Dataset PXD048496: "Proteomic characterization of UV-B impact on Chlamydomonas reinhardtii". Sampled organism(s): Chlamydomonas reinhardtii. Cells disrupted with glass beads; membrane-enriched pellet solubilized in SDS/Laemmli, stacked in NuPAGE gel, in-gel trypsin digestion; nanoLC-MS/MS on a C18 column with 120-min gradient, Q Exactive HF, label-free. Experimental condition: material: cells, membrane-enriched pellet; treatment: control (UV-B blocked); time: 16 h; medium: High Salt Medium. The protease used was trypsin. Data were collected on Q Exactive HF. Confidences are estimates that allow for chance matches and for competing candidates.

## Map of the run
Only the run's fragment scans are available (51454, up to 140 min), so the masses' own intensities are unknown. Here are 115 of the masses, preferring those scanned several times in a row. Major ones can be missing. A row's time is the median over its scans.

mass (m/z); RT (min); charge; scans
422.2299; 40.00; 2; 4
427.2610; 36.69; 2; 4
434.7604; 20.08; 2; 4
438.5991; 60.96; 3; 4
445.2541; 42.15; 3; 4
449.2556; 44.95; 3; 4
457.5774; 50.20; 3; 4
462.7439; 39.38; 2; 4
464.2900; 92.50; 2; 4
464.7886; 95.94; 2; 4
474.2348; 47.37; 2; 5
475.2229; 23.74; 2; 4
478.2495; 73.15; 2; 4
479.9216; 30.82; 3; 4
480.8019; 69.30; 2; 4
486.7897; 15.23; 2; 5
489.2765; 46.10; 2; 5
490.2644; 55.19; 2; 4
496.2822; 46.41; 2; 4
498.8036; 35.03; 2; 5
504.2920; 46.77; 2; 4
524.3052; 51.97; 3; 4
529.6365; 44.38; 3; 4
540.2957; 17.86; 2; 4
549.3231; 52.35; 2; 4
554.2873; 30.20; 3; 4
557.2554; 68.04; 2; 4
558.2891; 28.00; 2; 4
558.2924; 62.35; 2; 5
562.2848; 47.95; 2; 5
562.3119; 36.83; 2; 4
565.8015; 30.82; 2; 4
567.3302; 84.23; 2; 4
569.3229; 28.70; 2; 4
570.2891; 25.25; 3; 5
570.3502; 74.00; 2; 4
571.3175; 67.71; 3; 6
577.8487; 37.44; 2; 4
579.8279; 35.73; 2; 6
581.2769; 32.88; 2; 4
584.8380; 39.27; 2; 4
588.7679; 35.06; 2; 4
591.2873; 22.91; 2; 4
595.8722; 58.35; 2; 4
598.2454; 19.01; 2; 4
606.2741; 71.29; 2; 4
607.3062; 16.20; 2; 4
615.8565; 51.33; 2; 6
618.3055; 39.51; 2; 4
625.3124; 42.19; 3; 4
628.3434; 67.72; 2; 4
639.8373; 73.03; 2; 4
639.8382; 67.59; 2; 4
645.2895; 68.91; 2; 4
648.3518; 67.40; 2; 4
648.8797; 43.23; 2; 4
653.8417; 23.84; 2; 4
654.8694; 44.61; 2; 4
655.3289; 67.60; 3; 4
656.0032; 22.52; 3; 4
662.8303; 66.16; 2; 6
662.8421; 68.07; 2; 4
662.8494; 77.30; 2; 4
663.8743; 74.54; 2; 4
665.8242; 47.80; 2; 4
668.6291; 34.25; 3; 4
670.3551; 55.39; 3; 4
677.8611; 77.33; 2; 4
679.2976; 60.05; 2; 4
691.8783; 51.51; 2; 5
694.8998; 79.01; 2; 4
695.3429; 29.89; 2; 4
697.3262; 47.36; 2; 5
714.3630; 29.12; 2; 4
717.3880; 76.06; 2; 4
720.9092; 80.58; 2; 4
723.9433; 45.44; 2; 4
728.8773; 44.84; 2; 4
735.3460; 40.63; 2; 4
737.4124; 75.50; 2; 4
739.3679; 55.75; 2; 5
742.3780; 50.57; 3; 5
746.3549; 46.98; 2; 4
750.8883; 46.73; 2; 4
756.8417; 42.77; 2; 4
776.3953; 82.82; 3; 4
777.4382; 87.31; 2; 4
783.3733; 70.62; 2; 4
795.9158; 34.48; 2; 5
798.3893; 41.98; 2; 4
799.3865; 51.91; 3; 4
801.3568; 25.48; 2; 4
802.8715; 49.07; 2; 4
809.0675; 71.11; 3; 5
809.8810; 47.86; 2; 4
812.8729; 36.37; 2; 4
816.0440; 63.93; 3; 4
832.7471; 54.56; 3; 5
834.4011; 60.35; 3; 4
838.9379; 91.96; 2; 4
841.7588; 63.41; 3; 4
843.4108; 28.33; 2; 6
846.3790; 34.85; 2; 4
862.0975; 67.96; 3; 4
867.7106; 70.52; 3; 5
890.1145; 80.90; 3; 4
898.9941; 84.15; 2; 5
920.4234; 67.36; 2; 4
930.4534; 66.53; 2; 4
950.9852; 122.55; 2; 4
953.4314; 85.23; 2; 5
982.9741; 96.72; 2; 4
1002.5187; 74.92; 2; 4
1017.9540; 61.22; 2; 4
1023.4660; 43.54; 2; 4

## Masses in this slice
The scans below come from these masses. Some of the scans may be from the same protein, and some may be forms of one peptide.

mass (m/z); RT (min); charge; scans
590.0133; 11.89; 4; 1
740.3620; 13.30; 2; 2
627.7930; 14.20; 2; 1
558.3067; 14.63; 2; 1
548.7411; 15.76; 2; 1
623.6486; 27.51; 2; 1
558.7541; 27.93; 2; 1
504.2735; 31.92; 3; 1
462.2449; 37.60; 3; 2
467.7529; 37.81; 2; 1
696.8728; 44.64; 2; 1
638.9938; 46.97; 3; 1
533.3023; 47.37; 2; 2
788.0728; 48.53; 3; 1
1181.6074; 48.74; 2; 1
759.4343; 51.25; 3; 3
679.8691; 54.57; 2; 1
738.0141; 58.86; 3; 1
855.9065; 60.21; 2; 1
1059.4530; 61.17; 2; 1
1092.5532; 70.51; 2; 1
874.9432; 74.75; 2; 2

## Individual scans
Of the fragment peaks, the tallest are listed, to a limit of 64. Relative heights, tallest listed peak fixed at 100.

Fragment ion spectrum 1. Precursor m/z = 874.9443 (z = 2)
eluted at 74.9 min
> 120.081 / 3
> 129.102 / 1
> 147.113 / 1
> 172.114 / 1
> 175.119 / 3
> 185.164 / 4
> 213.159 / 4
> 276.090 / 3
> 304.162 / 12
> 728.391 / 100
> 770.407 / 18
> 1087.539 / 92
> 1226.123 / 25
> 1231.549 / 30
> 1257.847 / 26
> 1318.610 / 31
Assignments:
175.119	y1 +R
304.162	y2 +E
728.391	y6
1087.539	y9 +PFD
213.159	b2 +VL
185.164	a2
120.081	imm F
Candidates:
1. VLFASGSPFDPIVDER	90%
From: Malic enzyme (CHLRE_14g629750v5, A8IUW1)

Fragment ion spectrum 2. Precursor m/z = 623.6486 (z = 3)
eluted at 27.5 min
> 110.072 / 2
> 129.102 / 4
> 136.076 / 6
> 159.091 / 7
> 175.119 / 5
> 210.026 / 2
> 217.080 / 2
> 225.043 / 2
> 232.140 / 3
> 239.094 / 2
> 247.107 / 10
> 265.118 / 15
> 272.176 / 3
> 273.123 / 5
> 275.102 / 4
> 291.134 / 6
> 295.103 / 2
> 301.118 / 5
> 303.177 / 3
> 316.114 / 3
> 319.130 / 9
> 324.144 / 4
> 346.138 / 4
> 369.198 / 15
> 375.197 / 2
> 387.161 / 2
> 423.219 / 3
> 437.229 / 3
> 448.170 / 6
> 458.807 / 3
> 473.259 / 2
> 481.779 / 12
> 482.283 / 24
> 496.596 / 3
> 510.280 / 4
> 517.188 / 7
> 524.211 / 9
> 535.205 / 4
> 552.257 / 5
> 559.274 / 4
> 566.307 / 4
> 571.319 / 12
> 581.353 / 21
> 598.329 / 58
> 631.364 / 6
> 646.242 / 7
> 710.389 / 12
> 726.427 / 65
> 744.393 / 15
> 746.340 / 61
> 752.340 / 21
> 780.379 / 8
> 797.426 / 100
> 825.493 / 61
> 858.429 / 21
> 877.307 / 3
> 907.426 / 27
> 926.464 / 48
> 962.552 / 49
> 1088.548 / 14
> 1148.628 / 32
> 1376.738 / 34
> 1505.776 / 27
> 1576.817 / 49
Assignments:
598.329	y6
726.427	y7 +K
825.493	y8 +V
962.552	y9 +H
481.779	y9²⁺
1148.628	y10 +W
631.364	y11²⁺ +I
1376.738	y12 +D
1505.776	y13 +E
1576.817	y14 +A
566.307	y10-NH3²⁺
744.393	y13-H2O²⁺
275.102	b2-H2O
346.138	b3-H2O
265.118	a2
316.114	int. AED
324.144	int. WH
437.229	int. IWH
552.257	int. DIWH
110.072	imm H
136.076	imm Y
159.091	imm W
Candidates:
1. EYAEDIWHVKPARPSA	99%
From: Alpha-1,4 glucan phosphorylase (PHOA, Q2VA40)

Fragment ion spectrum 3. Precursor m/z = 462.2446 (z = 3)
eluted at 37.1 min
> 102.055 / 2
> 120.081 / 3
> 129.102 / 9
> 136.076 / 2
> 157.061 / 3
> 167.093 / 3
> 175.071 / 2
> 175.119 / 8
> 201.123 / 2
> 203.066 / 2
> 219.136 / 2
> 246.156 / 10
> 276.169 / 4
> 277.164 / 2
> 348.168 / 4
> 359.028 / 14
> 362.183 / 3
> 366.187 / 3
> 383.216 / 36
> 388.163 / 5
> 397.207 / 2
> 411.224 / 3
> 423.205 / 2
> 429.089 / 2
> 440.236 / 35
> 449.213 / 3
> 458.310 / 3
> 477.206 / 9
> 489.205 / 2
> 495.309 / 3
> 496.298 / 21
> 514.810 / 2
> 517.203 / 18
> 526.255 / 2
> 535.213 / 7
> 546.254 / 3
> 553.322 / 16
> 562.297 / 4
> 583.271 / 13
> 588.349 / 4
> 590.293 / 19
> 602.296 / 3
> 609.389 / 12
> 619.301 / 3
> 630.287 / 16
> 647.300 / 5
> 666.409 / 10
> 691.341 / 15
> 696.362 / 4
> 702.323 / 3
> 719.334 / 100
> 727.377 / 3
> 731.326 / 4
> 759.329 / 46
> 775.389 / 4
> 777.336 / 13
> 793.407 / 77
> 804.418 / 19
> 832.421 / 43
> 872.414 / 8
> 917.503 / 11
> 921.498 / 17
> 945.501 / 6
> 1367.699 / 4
Assignments:
411.224	y3 +YTK
526.255	y4 +D
583.271	y5 +G
696.362	y6 +L
793.407	y7 +P
397.207	y7²⁺
921.498	y8 +K
203.066	b2 +SD
619.301	b11²⁺
129.102	y1-H2O
775.389	y7-H2O
175.071	a2
120.081	imm F
136.076	imm Y
Candidates:
1. SDIFKPLGDYTK via the M+1 peak	99%
From: CBS domain-containing protein (CHLRE_02g095077v5, A0A2K3E1J3)

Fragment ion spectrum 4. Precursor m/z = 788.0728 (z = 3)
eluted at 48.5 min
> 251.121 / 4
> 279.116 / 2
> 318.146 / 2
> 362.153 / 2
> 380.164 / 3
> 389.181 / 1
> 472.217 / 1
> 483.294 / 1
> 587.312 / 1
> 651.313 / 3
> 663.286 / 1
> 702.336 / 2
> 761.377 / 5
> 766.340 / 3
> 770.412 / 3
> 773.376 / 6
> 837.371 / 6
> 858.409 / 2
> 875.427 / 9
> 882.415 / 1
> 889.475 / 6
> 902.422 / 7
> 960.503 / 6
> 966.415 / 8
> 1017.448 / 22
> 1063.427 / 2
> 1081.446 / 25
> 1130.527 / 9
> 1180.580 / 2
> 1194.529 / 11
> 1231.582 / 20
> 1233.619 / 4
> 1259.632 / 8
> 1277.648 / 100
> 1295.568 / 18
Assignments:
889.475	y8
960.503	y9 +A
1180.580	y11 +GY
1277.648	y12 +P
483.294	b5
761.377	b7 +YD
875.427	b8 +N
770.412	y7-H2O
1259.632	y12-H2O
858.409	b8-NH3
318.146	int. PGY
389.181	int. PGYA
Candidates:
1. VIAQAYDNPIPGYATPTTSNLR	90%
From: Alpha-1,4 glucan phosphorylase (PHOA, Q2VA40)
Likely interfering peptide: MFTLDEADEM(ox)LSR/2 at m/z 787.35, with b2 279.116, b3 380.164, y5 651.313, y6 766.340, y7 837.371, y8 966.415, y9 1081.446, y10 1194.529

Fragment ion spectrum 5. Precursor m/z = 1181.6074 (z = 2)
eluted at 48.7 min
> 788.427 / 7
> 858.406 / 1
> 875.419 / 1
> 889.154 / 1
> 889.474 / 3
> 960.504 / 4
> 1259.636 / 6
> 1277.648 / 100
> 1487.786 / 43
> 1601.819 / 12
The same neutral mass as scan 4, in a different charge state and at about the same time. Recurring here: scan 4's b8, y8, y9 and y12.
Assignments:
788.427	y7
889.474	y8 +T
960.504	y9 +A
1277.648	y12 +PGY
1487.786	y14 +PI
1601.819	y15 +N
875.419	b8
1259.636	y12-H2O
858.406	b8-NH3
Candidates:
1. VIAQAYDNPIPGYATPTTSNLR	90%
From: Alpha-1,4 glucan phosphorylase (PHOA, Q2VA40)

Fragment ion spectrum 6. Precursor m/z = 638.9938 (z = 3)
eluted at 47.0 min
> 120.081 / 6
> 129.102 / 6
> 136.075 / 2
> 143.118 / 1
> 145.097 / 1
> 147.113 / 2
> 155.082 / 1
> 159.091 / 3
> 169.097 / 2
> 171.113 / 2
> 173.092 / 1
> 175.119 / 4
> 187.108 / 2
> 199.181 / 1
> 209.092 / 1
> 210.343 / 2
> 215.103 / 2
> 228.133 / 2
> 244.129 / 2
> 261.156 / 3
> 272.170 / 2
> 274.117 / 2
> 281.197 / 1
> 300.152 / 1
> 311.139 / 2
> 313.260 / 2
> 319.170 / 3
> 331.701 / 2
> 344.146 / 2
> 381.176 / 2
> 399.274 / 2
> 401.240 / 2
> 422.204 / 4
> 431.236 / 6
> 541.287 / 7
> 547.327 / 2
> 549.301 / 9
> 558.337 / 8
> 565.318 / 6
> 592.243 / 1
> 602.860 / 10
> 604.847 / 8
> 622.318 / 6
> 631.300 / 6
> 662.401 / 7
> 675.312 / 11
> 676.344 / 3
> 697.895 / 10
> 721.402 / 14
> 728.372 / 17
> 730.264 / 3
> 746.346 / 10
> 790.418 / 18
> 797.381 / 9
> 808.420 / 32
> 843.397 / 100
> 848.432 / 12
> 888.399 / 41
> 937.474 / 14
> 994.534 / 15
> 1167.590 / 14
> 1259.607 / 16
Assignments:
175.119	y1 +R
431.236	y4 +QAG
675.312	y6 +ED
746.346	y7 +A
843.397	y8 +P
422.204	y8²⁺
228.133	b2 +NI
120.081	imm F
Candidates:
1. NIANQAVTFIPAEDQAGR	90%
From: Uncharacterized protein (CHLRE_06g261750v5, A0A2K3DMS8)

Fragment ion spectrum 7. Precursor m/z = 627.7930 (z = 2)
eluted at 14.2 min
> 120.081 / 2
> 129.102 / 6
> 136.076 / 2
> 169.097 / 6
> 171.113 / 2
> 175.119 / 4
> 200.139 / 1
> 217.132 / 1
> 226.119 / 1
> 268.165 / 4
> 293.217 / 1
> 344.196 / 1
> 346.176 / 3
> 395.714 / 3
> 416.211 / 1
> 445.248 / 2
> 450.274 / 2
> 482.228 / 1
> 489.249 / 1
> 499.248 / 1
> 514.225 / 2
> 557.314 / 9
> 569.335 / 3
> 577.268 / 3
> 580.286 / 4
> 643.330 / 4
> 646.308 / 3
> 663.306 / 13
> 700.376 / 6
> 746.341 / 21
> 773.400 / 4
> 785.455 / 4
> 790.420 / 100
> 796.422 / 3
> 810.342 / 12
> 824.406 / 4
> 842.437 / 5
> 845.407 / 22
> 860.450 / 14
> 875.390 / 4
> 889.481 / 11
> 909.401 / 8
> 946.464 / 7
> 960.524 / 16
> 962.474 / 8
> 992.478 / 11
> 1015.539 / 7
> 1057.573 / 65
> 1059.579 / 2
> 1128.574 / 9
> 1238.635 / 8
Assignments:
175.119	y1 +R
663.306	y7
810.342	y8 +M(ox)
909.401	y9 +V
577.268	y11²⁺ +PF
346.176	b3 +TPF
445.248	b4 +V
746.341	y8-CH4SO
845.407	y9-CH4SO
992.478	y10-CH4SO
171.113	a2
120.081	imm F
Candidates:
1. TPFVM(ox)GTTGGDR	90%
From: 4-hydroxy-tetrahydrodipicolinate reductase (CHLRE_14g627850v5, A0A2K3CYH1)

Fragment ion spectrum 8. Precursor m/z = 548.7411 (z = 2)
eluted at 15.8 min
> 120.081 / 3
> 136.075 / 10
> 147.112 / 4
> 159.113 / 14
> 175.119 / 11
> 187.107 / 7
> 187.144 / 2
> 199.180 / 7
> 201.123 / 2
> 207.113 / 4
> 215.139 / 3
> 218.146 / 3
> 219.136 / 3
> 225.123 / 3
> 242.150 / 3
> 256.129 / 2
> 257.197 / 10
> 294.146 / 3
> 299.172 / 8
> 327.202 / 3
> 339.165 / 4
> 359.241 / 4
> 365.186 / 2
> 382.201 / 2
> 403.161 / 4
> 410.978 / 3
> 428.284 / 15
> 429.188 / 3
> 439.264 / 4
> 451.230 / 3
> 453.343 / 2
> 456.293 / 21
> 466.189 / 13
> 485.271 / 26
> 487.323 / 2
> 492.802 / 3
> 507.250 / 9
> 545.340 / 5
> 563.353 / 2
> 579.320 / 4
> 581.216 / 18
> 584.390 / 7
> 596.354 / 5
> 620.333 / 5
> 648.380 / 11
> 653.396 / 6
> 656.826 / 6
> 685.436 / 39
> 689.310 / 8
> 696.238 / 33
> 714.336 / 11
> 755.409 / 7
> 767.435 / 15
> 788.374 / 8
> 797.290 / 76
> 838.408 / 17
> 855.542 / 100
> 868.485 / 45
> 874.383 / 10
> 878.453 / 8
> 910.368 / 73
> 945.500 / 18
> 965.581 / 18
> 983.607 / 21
Assignments:
175.119	y1 +R
466.189	y3 +C(cam)M
581.216	y4 +D
696.238	y5 +D
797.290	y6 +T
910.368	y7 +L
187.107	b2 +SV
159.113	a2
Candidates:
1. SVLTDDC(cam)MR	99%
From: NADH:ubiquinone reductase (non-electrogenic) (CHLRE_19g750547v5, A0A2K3CNE3)
Likely interfering peptide: ILTGGPQPIAK/2 at m/z 547.83, with y1 147.112, y4 428.284, y6 653.396, y8 767.435, y9 868.485

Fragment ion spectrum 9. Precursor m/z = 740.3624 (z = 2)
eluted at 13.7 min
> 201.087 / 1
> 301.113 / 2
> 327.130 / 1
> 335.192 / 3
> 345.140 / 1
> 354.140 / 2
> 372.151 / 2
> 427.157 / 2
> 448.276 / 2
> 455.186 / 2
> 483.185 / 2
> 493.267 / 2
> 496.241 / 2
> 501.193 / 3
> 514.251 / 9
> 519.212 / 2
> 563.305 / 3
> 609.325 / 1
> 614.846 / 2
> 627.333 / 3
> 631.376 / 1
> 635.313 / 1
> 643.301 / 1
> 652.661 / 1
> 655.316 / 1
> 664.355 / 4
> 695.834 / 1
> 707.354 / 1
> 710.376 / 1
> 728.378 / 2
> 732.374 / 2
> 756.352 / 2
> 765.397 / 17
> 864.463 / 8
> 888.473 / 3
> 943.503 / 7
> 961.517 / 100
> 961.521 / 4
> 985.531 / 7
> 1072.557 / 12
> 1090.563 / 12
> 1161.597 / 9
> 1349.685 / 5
Assignments:
335.192	y3 +TSK
448.276	y4 +I
563.305	y5 +D
664.355	y6 +T
765.397	y7 +T
864.463	y8 +V
961.521	y9 +P
1090.563	y10 +E
1161.597	y11 +A
943.503	y9-H2O
1072.557	y10-H2O
301.113	b4-H2O
372.151	b5-H2O
501.193	b6-H2O
345.140	int. GSAE
514.251	int. PVTTD
627.333	int. PVTTDI
Candidates:
1. SSGSAEPVTTDITSK	99%
From: Alpha-1,4 glucan phosphorylase (PHOA, Q2VA40)

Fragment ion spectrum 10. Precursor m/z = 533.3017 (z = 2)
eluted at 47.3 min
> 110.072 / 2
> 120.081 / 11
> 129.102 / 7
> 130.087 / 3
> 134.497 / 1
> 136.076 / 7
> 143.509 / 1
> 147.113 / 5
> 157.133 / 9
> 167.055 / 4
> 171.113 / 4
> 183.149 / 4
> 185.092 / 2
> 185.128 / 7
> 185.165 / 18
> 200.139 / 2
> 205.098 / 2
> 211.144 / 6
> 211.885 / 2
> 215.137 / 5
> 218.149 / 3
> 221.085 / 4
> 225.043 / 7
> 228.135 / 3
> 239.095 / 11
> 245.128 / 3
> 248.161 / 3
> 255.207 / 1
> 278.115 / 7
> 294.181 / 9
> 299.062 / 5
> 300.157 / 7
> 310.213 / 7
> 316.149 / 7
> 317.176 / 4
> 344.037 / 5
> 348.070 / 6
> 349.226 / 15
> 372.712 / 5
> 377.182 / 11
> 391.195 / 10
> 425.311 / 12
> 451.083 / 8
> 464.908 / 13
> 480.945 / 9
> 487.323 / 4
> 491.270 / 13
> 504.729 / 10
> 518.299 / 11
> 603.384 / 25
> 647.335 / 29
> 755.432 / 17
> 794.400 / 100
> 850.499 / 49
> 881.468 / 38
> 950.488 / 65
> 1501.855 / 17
Assignments:
147.113	y1 +K
294.181	y2 +F
603.384	y5 +PIV
881.468	y7 +DY
185.128	b2 +LA
300.157	b3 +D
129.102	y1-H2O
130.087	y1-NH3
157.133	a2
120.081	imm F
136.076	imm Y
Candidates:
1. LADYPIVFK	99%
From: MIF4G domain-containing protein (CHLRE_12g524100v5, A0A2K3D496)

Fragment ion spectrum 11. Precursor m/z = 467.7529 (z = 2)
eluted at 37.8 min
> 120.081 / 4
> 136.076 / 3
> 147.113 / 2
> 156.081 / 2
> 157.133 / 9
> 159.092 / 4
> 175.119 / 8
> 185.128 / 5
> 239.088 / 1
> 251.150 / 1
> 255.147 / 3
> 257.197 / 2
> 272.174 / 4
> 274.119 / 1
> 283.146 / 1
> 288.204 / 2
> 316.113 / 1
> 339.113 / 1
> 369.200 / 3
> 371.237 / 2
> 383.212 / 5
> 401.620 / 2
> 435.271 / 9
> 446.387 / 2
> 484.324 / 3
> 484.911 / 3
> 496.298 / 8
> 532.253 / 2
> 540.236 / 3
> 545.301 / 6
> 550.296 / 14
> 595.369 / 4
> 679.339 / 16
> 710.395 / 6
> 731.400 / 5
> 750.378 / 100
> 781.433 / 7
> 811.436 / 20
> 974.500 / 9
Assignments:
175.119	y1 +R
288.204	y2 +L
435.271	y3 +F
550.296	y4 +D
679.339	y5 +E
750.378	y6 +A
185.128	b2 +AL
157.133	a2
316.113	int. AED
120.081	imm F
Candidates:
1. ALAEDFLR	99%
From: Chlorophyll b reductase (CHLRE_14g608800v5, A0A2K3CX48)
Likely interfering peptide: WLQYSEVIHAR/3 at m/z 467.92, with y3 383.212, y4 496.298, y5 595.369, y7 811.436, y8 974.500

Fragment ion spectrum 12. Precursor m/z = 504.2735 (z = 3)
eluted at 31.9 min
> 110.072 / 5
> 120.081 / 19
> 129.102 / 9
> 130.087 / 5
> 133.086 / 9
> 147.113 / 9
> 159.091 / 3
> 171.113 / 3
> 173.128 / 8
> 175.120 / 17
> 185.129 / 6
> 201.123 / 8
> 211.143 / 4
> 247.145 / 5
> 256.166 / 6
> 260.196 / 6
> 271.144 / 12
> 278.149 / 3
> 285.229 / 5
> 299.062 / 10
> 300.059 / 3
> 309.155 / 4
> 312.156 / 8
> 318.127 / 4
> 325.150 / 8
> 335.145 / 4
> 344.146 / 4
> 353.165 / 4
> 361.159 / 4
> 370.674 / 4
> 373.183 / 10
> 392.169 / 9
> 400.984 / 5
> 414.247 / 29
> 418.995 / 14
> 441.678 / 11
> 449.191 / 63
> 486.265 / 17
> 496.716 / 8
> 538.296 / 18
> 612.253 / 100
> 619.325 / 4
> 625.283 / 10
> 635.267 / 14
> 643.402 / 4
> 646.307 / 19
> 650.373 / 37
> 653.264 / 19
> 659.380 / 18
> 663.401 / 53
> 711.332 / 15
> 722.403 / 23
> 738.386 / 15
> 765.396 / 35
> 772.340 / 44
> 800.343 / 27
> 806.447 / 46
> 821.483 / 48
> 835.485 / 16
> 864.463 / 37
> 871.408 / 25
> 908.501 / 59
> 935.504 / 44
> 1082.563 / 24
Assignments:
175.120	y1 +R
414.247	y4 +PAA
650.373	y6 +VH
765.396	y7 +D
864.463	y8 +V
935.504	y9 +A
1082.563	y10 +F
201.123	b2 +IS
312.156	b3-H2O
173.128	a2
110.072	imm H
120.081	imm F
Candidates:
1. ISEVFAVDVHPAAR	99%
From: serine O-acetyltransferase (CHLRE_17g713850v5, A8JDD3)

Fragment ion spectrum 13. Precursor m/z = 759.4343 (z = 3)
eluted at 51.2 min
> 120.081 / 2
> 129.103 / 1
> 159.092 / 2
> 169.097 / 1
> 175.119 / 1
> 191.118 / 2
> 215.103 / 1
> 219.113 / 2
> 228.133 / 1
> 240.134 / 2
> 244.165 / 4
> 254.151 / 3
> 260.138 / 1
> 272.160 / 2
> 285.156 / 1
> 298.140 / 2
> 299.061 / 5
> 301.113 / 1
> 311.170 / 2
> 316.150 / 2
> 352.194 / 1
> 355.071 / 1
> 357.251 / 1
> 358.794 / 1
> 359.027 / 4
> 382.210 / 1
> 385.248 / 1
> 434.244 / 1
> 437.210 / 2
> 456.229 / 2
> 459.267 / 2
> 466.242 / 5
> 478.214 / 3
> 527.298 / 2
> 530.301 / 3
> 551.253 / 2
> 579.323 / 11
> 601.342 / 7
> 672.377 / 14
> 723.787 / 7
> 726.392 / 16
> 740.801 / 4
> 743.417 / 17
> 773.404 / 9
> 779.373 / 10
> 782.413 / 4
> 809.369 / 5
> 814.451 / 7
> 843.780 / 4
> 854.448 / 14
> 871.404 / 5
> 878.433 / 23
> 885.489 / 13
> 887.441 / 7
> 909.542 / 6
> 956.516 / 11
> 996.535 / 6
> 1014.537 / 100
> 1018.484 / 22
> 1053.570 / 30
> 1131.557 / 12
Assignments:
175.119	y1 +R
459.267	y5
530.301	y6 +A
601.342	y7 +A
672.377	y8 +A
743.417	y9 +A
814.451	y10 +A
885.489	y11 +A
956.516	y12 +A
1053.570	y13 +P
527.298	y13²⁺
726.392	y9-NH3
240.134	int. APA
285.156	int. AAAA
311.170	int. APAA
382.210	int. PAAAA
Candidates:
1. VKSPPPLPPAPAAPAAAAAAAAAAAR	90%
From: Uncharacterized protein (CHLRE_06g261750v5, A0A2K3DMS8)

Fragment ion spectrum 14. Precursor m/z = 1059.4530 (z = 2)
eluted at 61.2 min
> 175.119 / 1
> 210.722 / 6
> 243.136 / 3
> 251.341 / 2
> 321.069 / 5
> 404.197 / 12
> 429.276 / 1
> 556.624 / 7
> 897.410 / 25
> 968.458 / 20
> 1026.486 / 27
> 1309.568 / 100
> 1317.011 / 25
Assignments:
897.410	y8
968.458	y9 +A
1309.568	y12 +PED
243.136	b2 +EL
321.069	int. C(cam)C(cam)
Candidates:
1. ELVC(cam)C(cam)FPEDAGLDSAC(cam)FK	60%
From: NADH:ubiquinone reductase (non-electrogenic) (CHLRE_19g750547v5, A0A2K3CNE3), if the peptide is right

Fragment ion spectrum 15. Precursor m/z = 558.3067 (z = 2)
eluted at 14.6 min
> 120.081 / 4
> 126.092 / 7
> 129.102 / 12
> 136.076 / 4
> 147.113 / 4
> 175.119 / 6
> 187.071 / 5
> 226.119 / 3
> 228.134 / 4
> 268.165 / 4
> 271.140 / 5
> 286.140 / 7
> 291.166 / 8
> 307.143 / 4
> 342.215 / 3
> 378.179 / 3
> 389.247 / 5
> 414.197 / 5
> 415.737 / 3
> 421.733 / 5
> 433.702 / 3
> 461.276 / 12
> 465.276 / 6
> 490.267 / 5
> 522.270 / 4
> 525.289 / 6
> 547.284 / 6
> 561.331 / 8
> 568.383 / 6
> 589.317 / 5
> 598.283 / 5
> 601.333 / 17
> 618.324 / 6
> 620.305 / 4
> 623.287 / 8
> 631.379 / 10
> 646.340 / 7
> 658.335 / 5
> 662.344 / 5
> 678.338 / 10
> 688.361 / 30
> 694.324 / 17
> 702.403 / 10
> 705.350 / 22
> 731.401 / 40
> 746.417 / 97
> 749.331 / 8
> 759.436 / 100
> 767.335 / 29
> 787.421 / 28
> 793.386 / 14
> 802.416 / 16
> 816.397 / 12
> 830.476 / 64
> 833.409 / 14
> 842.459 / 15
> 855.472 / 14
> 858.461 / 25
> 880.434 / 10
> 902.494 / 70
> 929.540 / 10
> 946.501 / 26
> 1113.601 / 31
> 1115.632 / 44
Assignments:
175.119	y1 +R
731.401	y6
830.476	y7 +V
415.737	y7²⁺
929.540	y8 +V
465.276	y8²⁺
187.071	b2 +DA
286.140	b3 +V
Candidates:
1. DAVVEELKGR	90%
From: 4-hydroxy-tetrahydrodipicolinate reductase (CHLRE_14g627850v5, A0A2K3CYH1)
Likely interfering peptide: AAEKFM(ox)VIGSGSATC(cam)K/3 at m/z 558.27, with y1 147.113, y2 307.143, b5 547.284, y6 623.287, b6 694.324, y8 767.335

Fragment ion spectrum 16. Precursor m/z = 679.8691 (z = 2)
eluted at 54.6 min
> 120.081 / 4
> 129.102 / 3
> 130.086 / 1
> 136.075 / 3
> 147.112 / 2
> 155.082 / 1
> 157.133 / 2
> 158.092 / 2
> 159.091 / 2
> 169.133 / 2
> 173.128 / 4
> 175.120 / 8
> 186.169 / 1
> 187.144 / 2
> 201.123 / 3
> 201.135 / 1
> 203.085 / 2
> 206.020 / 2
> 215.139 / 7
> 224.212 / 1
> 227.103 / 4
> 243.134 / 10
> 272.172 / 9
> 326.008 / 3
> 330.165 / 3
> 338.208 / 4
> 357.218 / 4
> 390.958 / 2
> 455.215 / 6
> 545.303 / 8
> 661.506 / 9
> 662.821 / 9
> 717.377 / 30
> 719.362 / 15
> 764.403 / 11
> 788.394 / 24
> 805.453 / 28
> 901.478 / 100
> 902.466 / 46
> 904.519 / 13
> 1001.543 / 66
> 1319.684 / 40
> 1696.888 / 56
Assignments:
175.120	y1 +R
545.303	y5
805.453	y7 +FL
904.519	y8 +V
455.215	b4
158.092	y1-NH3
169.133	a2
120.081	imm F
Candidates:
1. VPEEVFLVAAER	60%
From: Malic enzyme (CHLRE_14g629750v5, A8IUW1), if the peptide is right

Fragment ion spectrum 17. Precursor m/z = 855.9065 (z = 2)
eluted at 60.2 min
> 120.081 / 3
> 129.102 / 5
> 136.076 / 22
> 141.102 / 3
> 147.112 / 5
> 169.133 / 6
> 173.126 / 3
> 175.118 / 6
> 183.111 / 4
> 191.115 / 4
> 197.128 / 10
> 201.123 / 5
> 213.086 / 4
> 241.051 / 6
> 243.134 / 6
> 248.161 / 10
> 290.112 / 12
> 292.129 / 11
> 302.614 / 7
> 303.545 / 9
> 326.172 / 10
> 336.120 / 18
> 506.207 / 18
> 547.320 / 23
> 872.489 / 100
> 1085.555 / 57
Assignments:
147.112	y1 +K
248.161	y2 +T
547.320	y4 +WL
872.489	y7 +PDI
336.120	b3 +DGY
129.102	y1-H2O
213.086	int. PD
292.129	int. YQ
326.172	int. PDI
136.076	imm Y
Candidates:
1. DGYQVEM(ox)PDIWLTK	90%
From: Alpha-1,4 glucan phosphorylase (PHOA, Q2VA40)

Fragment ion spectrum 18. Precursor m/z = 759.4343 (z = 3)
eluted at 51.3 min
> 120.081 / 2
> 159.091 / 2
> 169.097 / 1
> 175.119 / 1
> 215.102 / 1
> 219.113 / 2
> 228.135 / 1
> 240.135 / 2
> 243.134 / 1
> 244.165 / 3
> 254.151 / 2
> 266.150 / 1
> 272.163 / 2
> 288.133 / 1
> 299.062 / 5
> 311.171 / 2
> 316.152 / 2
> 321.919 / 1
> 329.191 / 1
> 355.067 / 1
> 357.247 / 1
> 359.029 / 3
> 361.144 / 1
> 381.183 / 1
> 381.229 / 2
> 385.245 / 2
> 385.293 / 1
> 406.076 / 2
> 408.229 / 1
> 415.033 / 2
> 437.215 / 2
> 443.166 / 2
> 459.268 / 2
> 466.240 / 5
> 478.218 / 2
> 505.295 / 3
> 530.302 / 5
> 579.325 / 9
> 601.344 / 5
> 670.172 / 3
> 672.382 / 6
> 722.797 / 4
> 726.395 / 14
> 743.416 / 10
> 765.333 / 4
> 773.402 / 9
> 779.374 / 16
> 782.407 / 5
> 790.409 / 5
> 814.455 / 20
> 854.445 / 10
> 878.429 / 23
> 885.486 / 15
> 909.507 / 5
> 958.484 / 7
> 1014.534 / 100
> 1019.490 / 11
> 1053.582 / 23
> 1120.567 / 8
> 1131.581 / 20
Same precursor as scan 13 and at about the same time. Shared peaks include scan 13's y5, y6, y7, y8, y9, y10, y11 and y13.
Assignments:
175.119	y1 +R
459.268	y5
530.302	y6 +A
601.344	y7 +A
672.382	y8 +A
743.416	y9 +A
814.455	y10 +A
885.486	y11 +A
1053.582	y13 +PA
726.395	y9-NH3
240.135	int. APA
266.150	int. PPA
311.171	int. APAA
Candidates:
1. VKSPPPLPPAPAAPAAAAAAAAAAAR	90%
From: Uncharacterized protein (CHLRE_06g261750v5, A0A2K3DMS8)

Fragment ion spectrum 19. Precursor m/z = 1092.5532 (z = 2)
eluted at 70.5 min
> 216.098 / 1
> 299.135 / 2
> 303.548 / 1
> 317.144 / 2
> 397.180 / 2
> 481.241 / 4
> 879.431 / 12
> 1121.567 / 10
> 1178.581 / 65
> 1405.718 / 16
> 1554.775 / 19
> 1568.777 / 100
Assignments:
879.431	y8
1121.567	y10 +LE
1178.581	y11 +G
1405.718	y13 +NL
1568.777	y14 +Y
216.098	int. TN
Candidates:
1. SLTNTVYNLGLEGEYGNALR	90%
From: Alpha-1,4 glucan phosphorylase (PHOA, Q2VA40)

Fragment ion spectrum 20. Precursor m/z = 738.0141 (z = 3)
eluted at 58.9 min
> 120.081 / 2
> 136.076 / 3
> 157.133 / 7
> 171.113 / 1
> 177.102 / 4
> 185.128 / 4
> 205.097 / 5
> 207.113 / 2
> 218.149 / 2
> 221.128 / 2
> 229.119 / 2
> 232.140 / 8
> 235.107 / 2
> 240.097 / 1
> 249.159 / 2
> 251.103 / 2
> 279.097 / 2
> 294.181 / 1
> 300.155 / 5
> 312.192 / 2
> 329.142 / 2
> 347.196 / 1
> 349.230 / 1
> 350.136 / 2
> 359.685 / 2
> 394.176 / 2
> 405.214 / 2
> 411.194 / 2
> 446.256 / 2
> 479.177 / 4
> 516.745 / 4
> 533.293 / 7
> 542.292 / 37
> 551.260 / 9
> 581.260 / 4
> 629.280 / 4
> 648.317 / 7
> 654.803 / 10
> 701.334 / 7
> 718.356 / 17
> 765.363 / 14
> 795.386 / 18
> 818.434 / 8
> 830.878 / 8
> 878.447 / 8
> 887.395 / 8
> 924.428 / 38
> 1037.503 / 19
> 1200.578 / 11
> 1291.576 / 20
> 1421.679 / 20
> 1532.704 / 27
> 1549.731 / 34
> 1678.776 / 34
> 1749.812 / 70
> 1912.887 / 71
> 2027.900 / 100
Assignments:
232.140	y2 +GR
718.356	y6
359.685	y6²⁺
516.745	y9²⁺ +QAD
581.260	y10²⁺ +E
654.803	y11²⁺ +F
1421.679	y12 +L
1549.731	y13 +Q
1678.776	y14 +E
1749.812	y15 +A
1912.887	y16 +Y
2027.900	y17 +D
185.128	b2 +AL
300.155	b3 +D
701.334	y6-NH3
887.395	y8-NH3
1532.704	y13-NH3
830.878	y14-H2O²⁺
1291.576	b11-NH3
924.428	b16-H2O²⁺
157.133	a2
207.113	int. YA-CO
229.119	int. LD
235.107	int. YA
251.103	int. DY-CO
279.097	int. DY
350.136	int. DYA
479.177	int. DYAE
120.081	imm F
136.076	imm Y
Candidates:
1. ALDYAEQLFEQADTNRDGR	99%
From: NADH:ubiquinone reductase (non-electrogenic) (CHLRE_19g750547v5, A0A2K3CNE3)
Likely interfering peptide: GFAYIEFDSVEAK/2 at m/z 738.35, with b2 205.097, y2 218.149, y5 533.293, y6 648.317, y7 795.386, y10 1200.578

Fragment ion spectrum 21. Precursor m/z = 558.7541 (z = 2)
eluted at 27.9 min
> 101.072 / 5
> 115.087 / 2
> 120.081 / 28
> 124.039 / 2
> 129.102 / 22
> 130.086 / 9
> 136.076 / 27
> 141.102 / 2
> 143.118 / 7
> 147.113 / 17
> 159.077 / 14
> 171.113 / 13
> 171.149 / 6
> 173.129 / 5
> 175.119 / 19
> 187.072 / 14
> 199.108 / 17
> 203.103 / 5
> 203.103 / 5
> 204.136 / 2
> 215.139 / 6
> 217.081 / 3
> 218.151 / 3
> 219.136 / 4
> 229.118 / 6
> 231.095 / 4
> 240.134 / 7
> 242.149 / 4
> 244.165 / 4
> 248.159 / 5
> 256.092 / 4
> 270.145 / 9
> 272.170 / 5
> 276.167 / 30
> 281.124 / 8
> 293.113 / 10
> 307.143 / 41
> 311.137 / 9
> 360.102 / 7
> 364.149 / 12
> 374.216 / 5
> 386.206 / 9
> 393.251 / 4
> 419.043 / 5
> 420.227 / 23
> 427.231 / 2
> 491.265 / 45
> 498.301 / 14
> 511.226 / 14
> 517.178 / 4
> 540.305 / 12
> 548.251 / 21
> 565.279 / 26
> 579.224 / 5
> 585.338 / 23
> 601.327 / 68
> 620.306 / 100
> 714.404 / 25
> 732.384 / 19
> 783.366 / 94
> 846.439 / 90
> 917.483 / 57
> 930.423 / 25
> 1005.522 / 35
Assignments:
147.113	y1 +K
307.143	y2 +C(cam)
420.227	y3 +L
491.265	y4 +A
620.306	y5 +E
783.366	y6 +Y
187.072	b2 +GE
129.102	y1-H2O
130.086	y1-NH3
159.077	a2
364.149	int. YEA
120.081	imm F
136.076	imm Y
Candidates:
1. GEFYEALC(cam)K	99%
From: NADH:ubiquinone reductase (non-electrogenic) (CHLRE_19g750547v5, A0A2K3CNE3)

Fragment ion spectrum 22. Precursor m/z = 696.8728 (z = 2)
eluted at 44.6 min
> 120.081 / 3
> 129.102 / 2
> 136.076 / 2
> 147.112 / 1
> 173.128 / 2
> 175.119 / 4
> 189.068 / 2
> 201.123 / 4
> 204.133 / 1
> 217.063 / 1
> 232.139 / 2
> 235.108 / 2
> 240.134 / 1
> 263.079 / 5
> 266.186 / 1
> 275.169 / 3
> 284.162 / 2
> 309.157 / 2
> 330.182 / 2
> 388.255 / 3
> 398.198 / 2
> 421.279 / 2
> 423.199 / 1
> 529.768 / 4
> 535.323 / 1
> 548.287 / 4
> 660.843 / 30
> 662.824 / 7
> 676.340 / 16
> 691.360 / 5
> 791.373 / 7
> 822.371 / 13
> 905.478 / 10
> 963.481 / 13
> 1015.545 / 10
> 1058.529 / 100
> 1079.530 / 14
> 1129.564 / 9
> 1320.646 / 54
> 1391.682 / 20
Assignments:
147.112	y1 +K
204.133	y2 +G
275.169	y3 +A
388.255	y4 +L
1079.530	y11
201.123	b2 +IS
676.340	b7
791.373	b8 +D
129.102	y1-H2O
1015.545	y11-CH4SO
173.128	a2
Candidates:
1. ISLGSAM(ox)DTLLAGK	90%
From: CBS domain-containing protein (CHLRE_02g095077v5, A0A2K3E1J3)

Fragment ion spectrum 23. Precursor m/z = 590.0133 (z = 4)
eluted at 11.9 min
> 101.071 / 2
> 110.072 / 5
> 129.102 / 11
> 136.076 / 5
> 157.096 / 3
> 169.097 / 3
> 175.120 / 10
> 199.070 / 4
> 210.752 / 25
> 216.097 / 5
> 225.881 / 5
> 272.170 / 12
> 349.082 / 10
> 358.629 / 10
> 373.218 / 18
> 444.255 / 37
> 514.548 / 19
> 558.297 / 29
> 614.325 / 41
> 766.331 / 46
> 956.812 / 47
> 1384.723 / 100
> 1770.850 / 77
Assignments:
175.120	y1 +R
272.170	y2 +P
373.218	y3 +T
444.255	y4 +A
558.297	y5 +N
216.097	b2 +SQ
199.070	b2-NH3
101.071	imm Q
110.072	imm H
Candidates:
1. SQSTHGHIFNM(ox)DGAGADGNATPR	90%
From: Chlorophyll b reductase (CHLRE_14g608800v5, A0A2K3CX48)

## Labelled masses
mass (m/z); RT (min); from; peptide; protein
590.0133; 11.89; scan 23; SQSTHGHIFNM(ox)DGAGADGNATPR; Chlorophyll b reductase (A0A2K3CX48)
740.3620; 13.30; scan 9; SSGSAEPVTTDITSK; PHOA
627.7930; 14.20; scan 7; TPFVM(ox)GTTGGDR; 4-hydroxy-tetrahydrodipicolinate reductase (A0A2K3CYH1)
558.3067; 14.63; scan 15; DAVVEELKGR; 4-hydroxy-tetrahydrodipicolinate reductase (A0A2K3CYH1)
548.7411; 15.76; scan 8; SVLTDDC(cam)MR; NADH:ubiquinone reductase (non-electrogenic) (A0A2K3CNE3)
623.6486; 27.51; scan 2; EYAEDIWHVKPARPSA; PHOA
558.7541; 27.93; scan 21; GEFYEALC(cam)K; NADH:ubiquinone reductase (non-electrogenic) (A0A2K3CNE3)
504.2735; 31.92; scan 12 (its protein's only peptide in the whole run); ISEVFAVDVHPAAR; serine O-acetyltransferase (A8JDD3) (rests on one peptide)
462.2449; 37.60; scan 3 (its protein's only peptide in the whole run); SDIFKPLGDYTK via the M+1 peak; CBS domain-containing protein (A0A2K3E1J3) (rests on one peptide)
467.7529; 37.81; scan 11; ALAEDFLR; Chlorophyll b reductase (A0A2K3CX48)
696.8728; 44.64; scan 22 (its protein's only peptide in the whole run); ISLGSAM(ox)DTLLAGK; CBS domain-containing protein (A0A2K3E1J3) (rests on one peptide)
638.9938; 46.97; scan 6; NIANQAVTFIPAEDQAGR; Uncharacterized protein (A0A2K3DMS8)
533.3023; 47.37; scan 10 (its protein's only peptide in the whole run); LADYPIVFK; MIF4G domain-containing protein (A0A2K3D496) (rests on one peptide)
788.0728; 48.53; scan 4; VIAQAYDNPIPGYATPTTSNLR; PHOA
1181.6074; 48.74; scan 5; VIAQAYDNPIPGYATPTTSNLR; PHOA
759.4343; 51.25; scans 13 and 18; VKSPPPLPPAPAAPAAAAAAAAAAAR; Uncharacterized protein (A0A2K3DMS8)
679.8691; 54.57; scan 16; VPEEVFLVAAER (uncertain); Malic enzyme (A8IUW1), if the peptide is right
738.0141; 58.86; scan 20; ALDYAEQLFEQADTNRDGR; NADH:ubiquinone reductase (non-electrogenic) (A0A2K3CNE3)
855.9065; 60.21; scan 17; DGYQVEM(ox)PDIWLTK; PHOA
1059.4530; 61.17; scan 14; ELVC(cam)C(cam)FPEDAGLDSAC(cam)FK (uncertain); NADH:ubiquinone reductase (non-electrogenic) (A0A2K3CNE3), if the peptide is right
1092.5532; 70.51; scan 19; SLTNTVYNLGLEGEYGNALR; PHOA
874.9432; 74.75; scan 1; VLFASGSPFDPIVDER; Malic enzyme (A8IUW1)

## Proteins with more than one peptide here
- Scans 2, 4, 5, 9, 17 and 19: 5 peptides of Alpha-1,4 glucan phosphorylase (PHOA, Q2VA40). These scans cover residues 50-64, 123-142, 201-214, 254-275 and 857-872 of its 872 residues.
- Scans 3 and 22: 2 peptides of CBS domain-containing protein (CHLRE_02g095077v5, A0A2K3E1J3). These scans cover residues 223-234 and 359-372 of its 395 residues.
- Scans 6, 13 and 18: 2 peptides of Uncharacterized protein (CHLRE_06g261750v5, A0A2K3DMS8). These scans cover residues 177-194 and 384-409 of its 668 residues.
- Scans 7 and 15: 2 peptides of 4-hydroxy-tetrahydrodipicolinate reductase (CHLRE_14g627850v5, A0A2K3CYH1). These scans cover residues 92-101 and 128-139 of its 309 residues.
- Scans 8, 20 and 21: 3 peptides of NADH:ubiquinone reductase (non-electrogenic) (CHLRE_19g750547v5, A0A2K3CNE3). These scans cover residues 146-154, 371-379 and 401-419 of its 635 residues. Scan 14 may belong here too.
- Scans 11 and 23: 2 peptides of Chlorophyll b reductase (CHLRE_14g608800v5, A0A2K3CX48). These scans cover residues 127-134 and 241-263 of its 387 residues.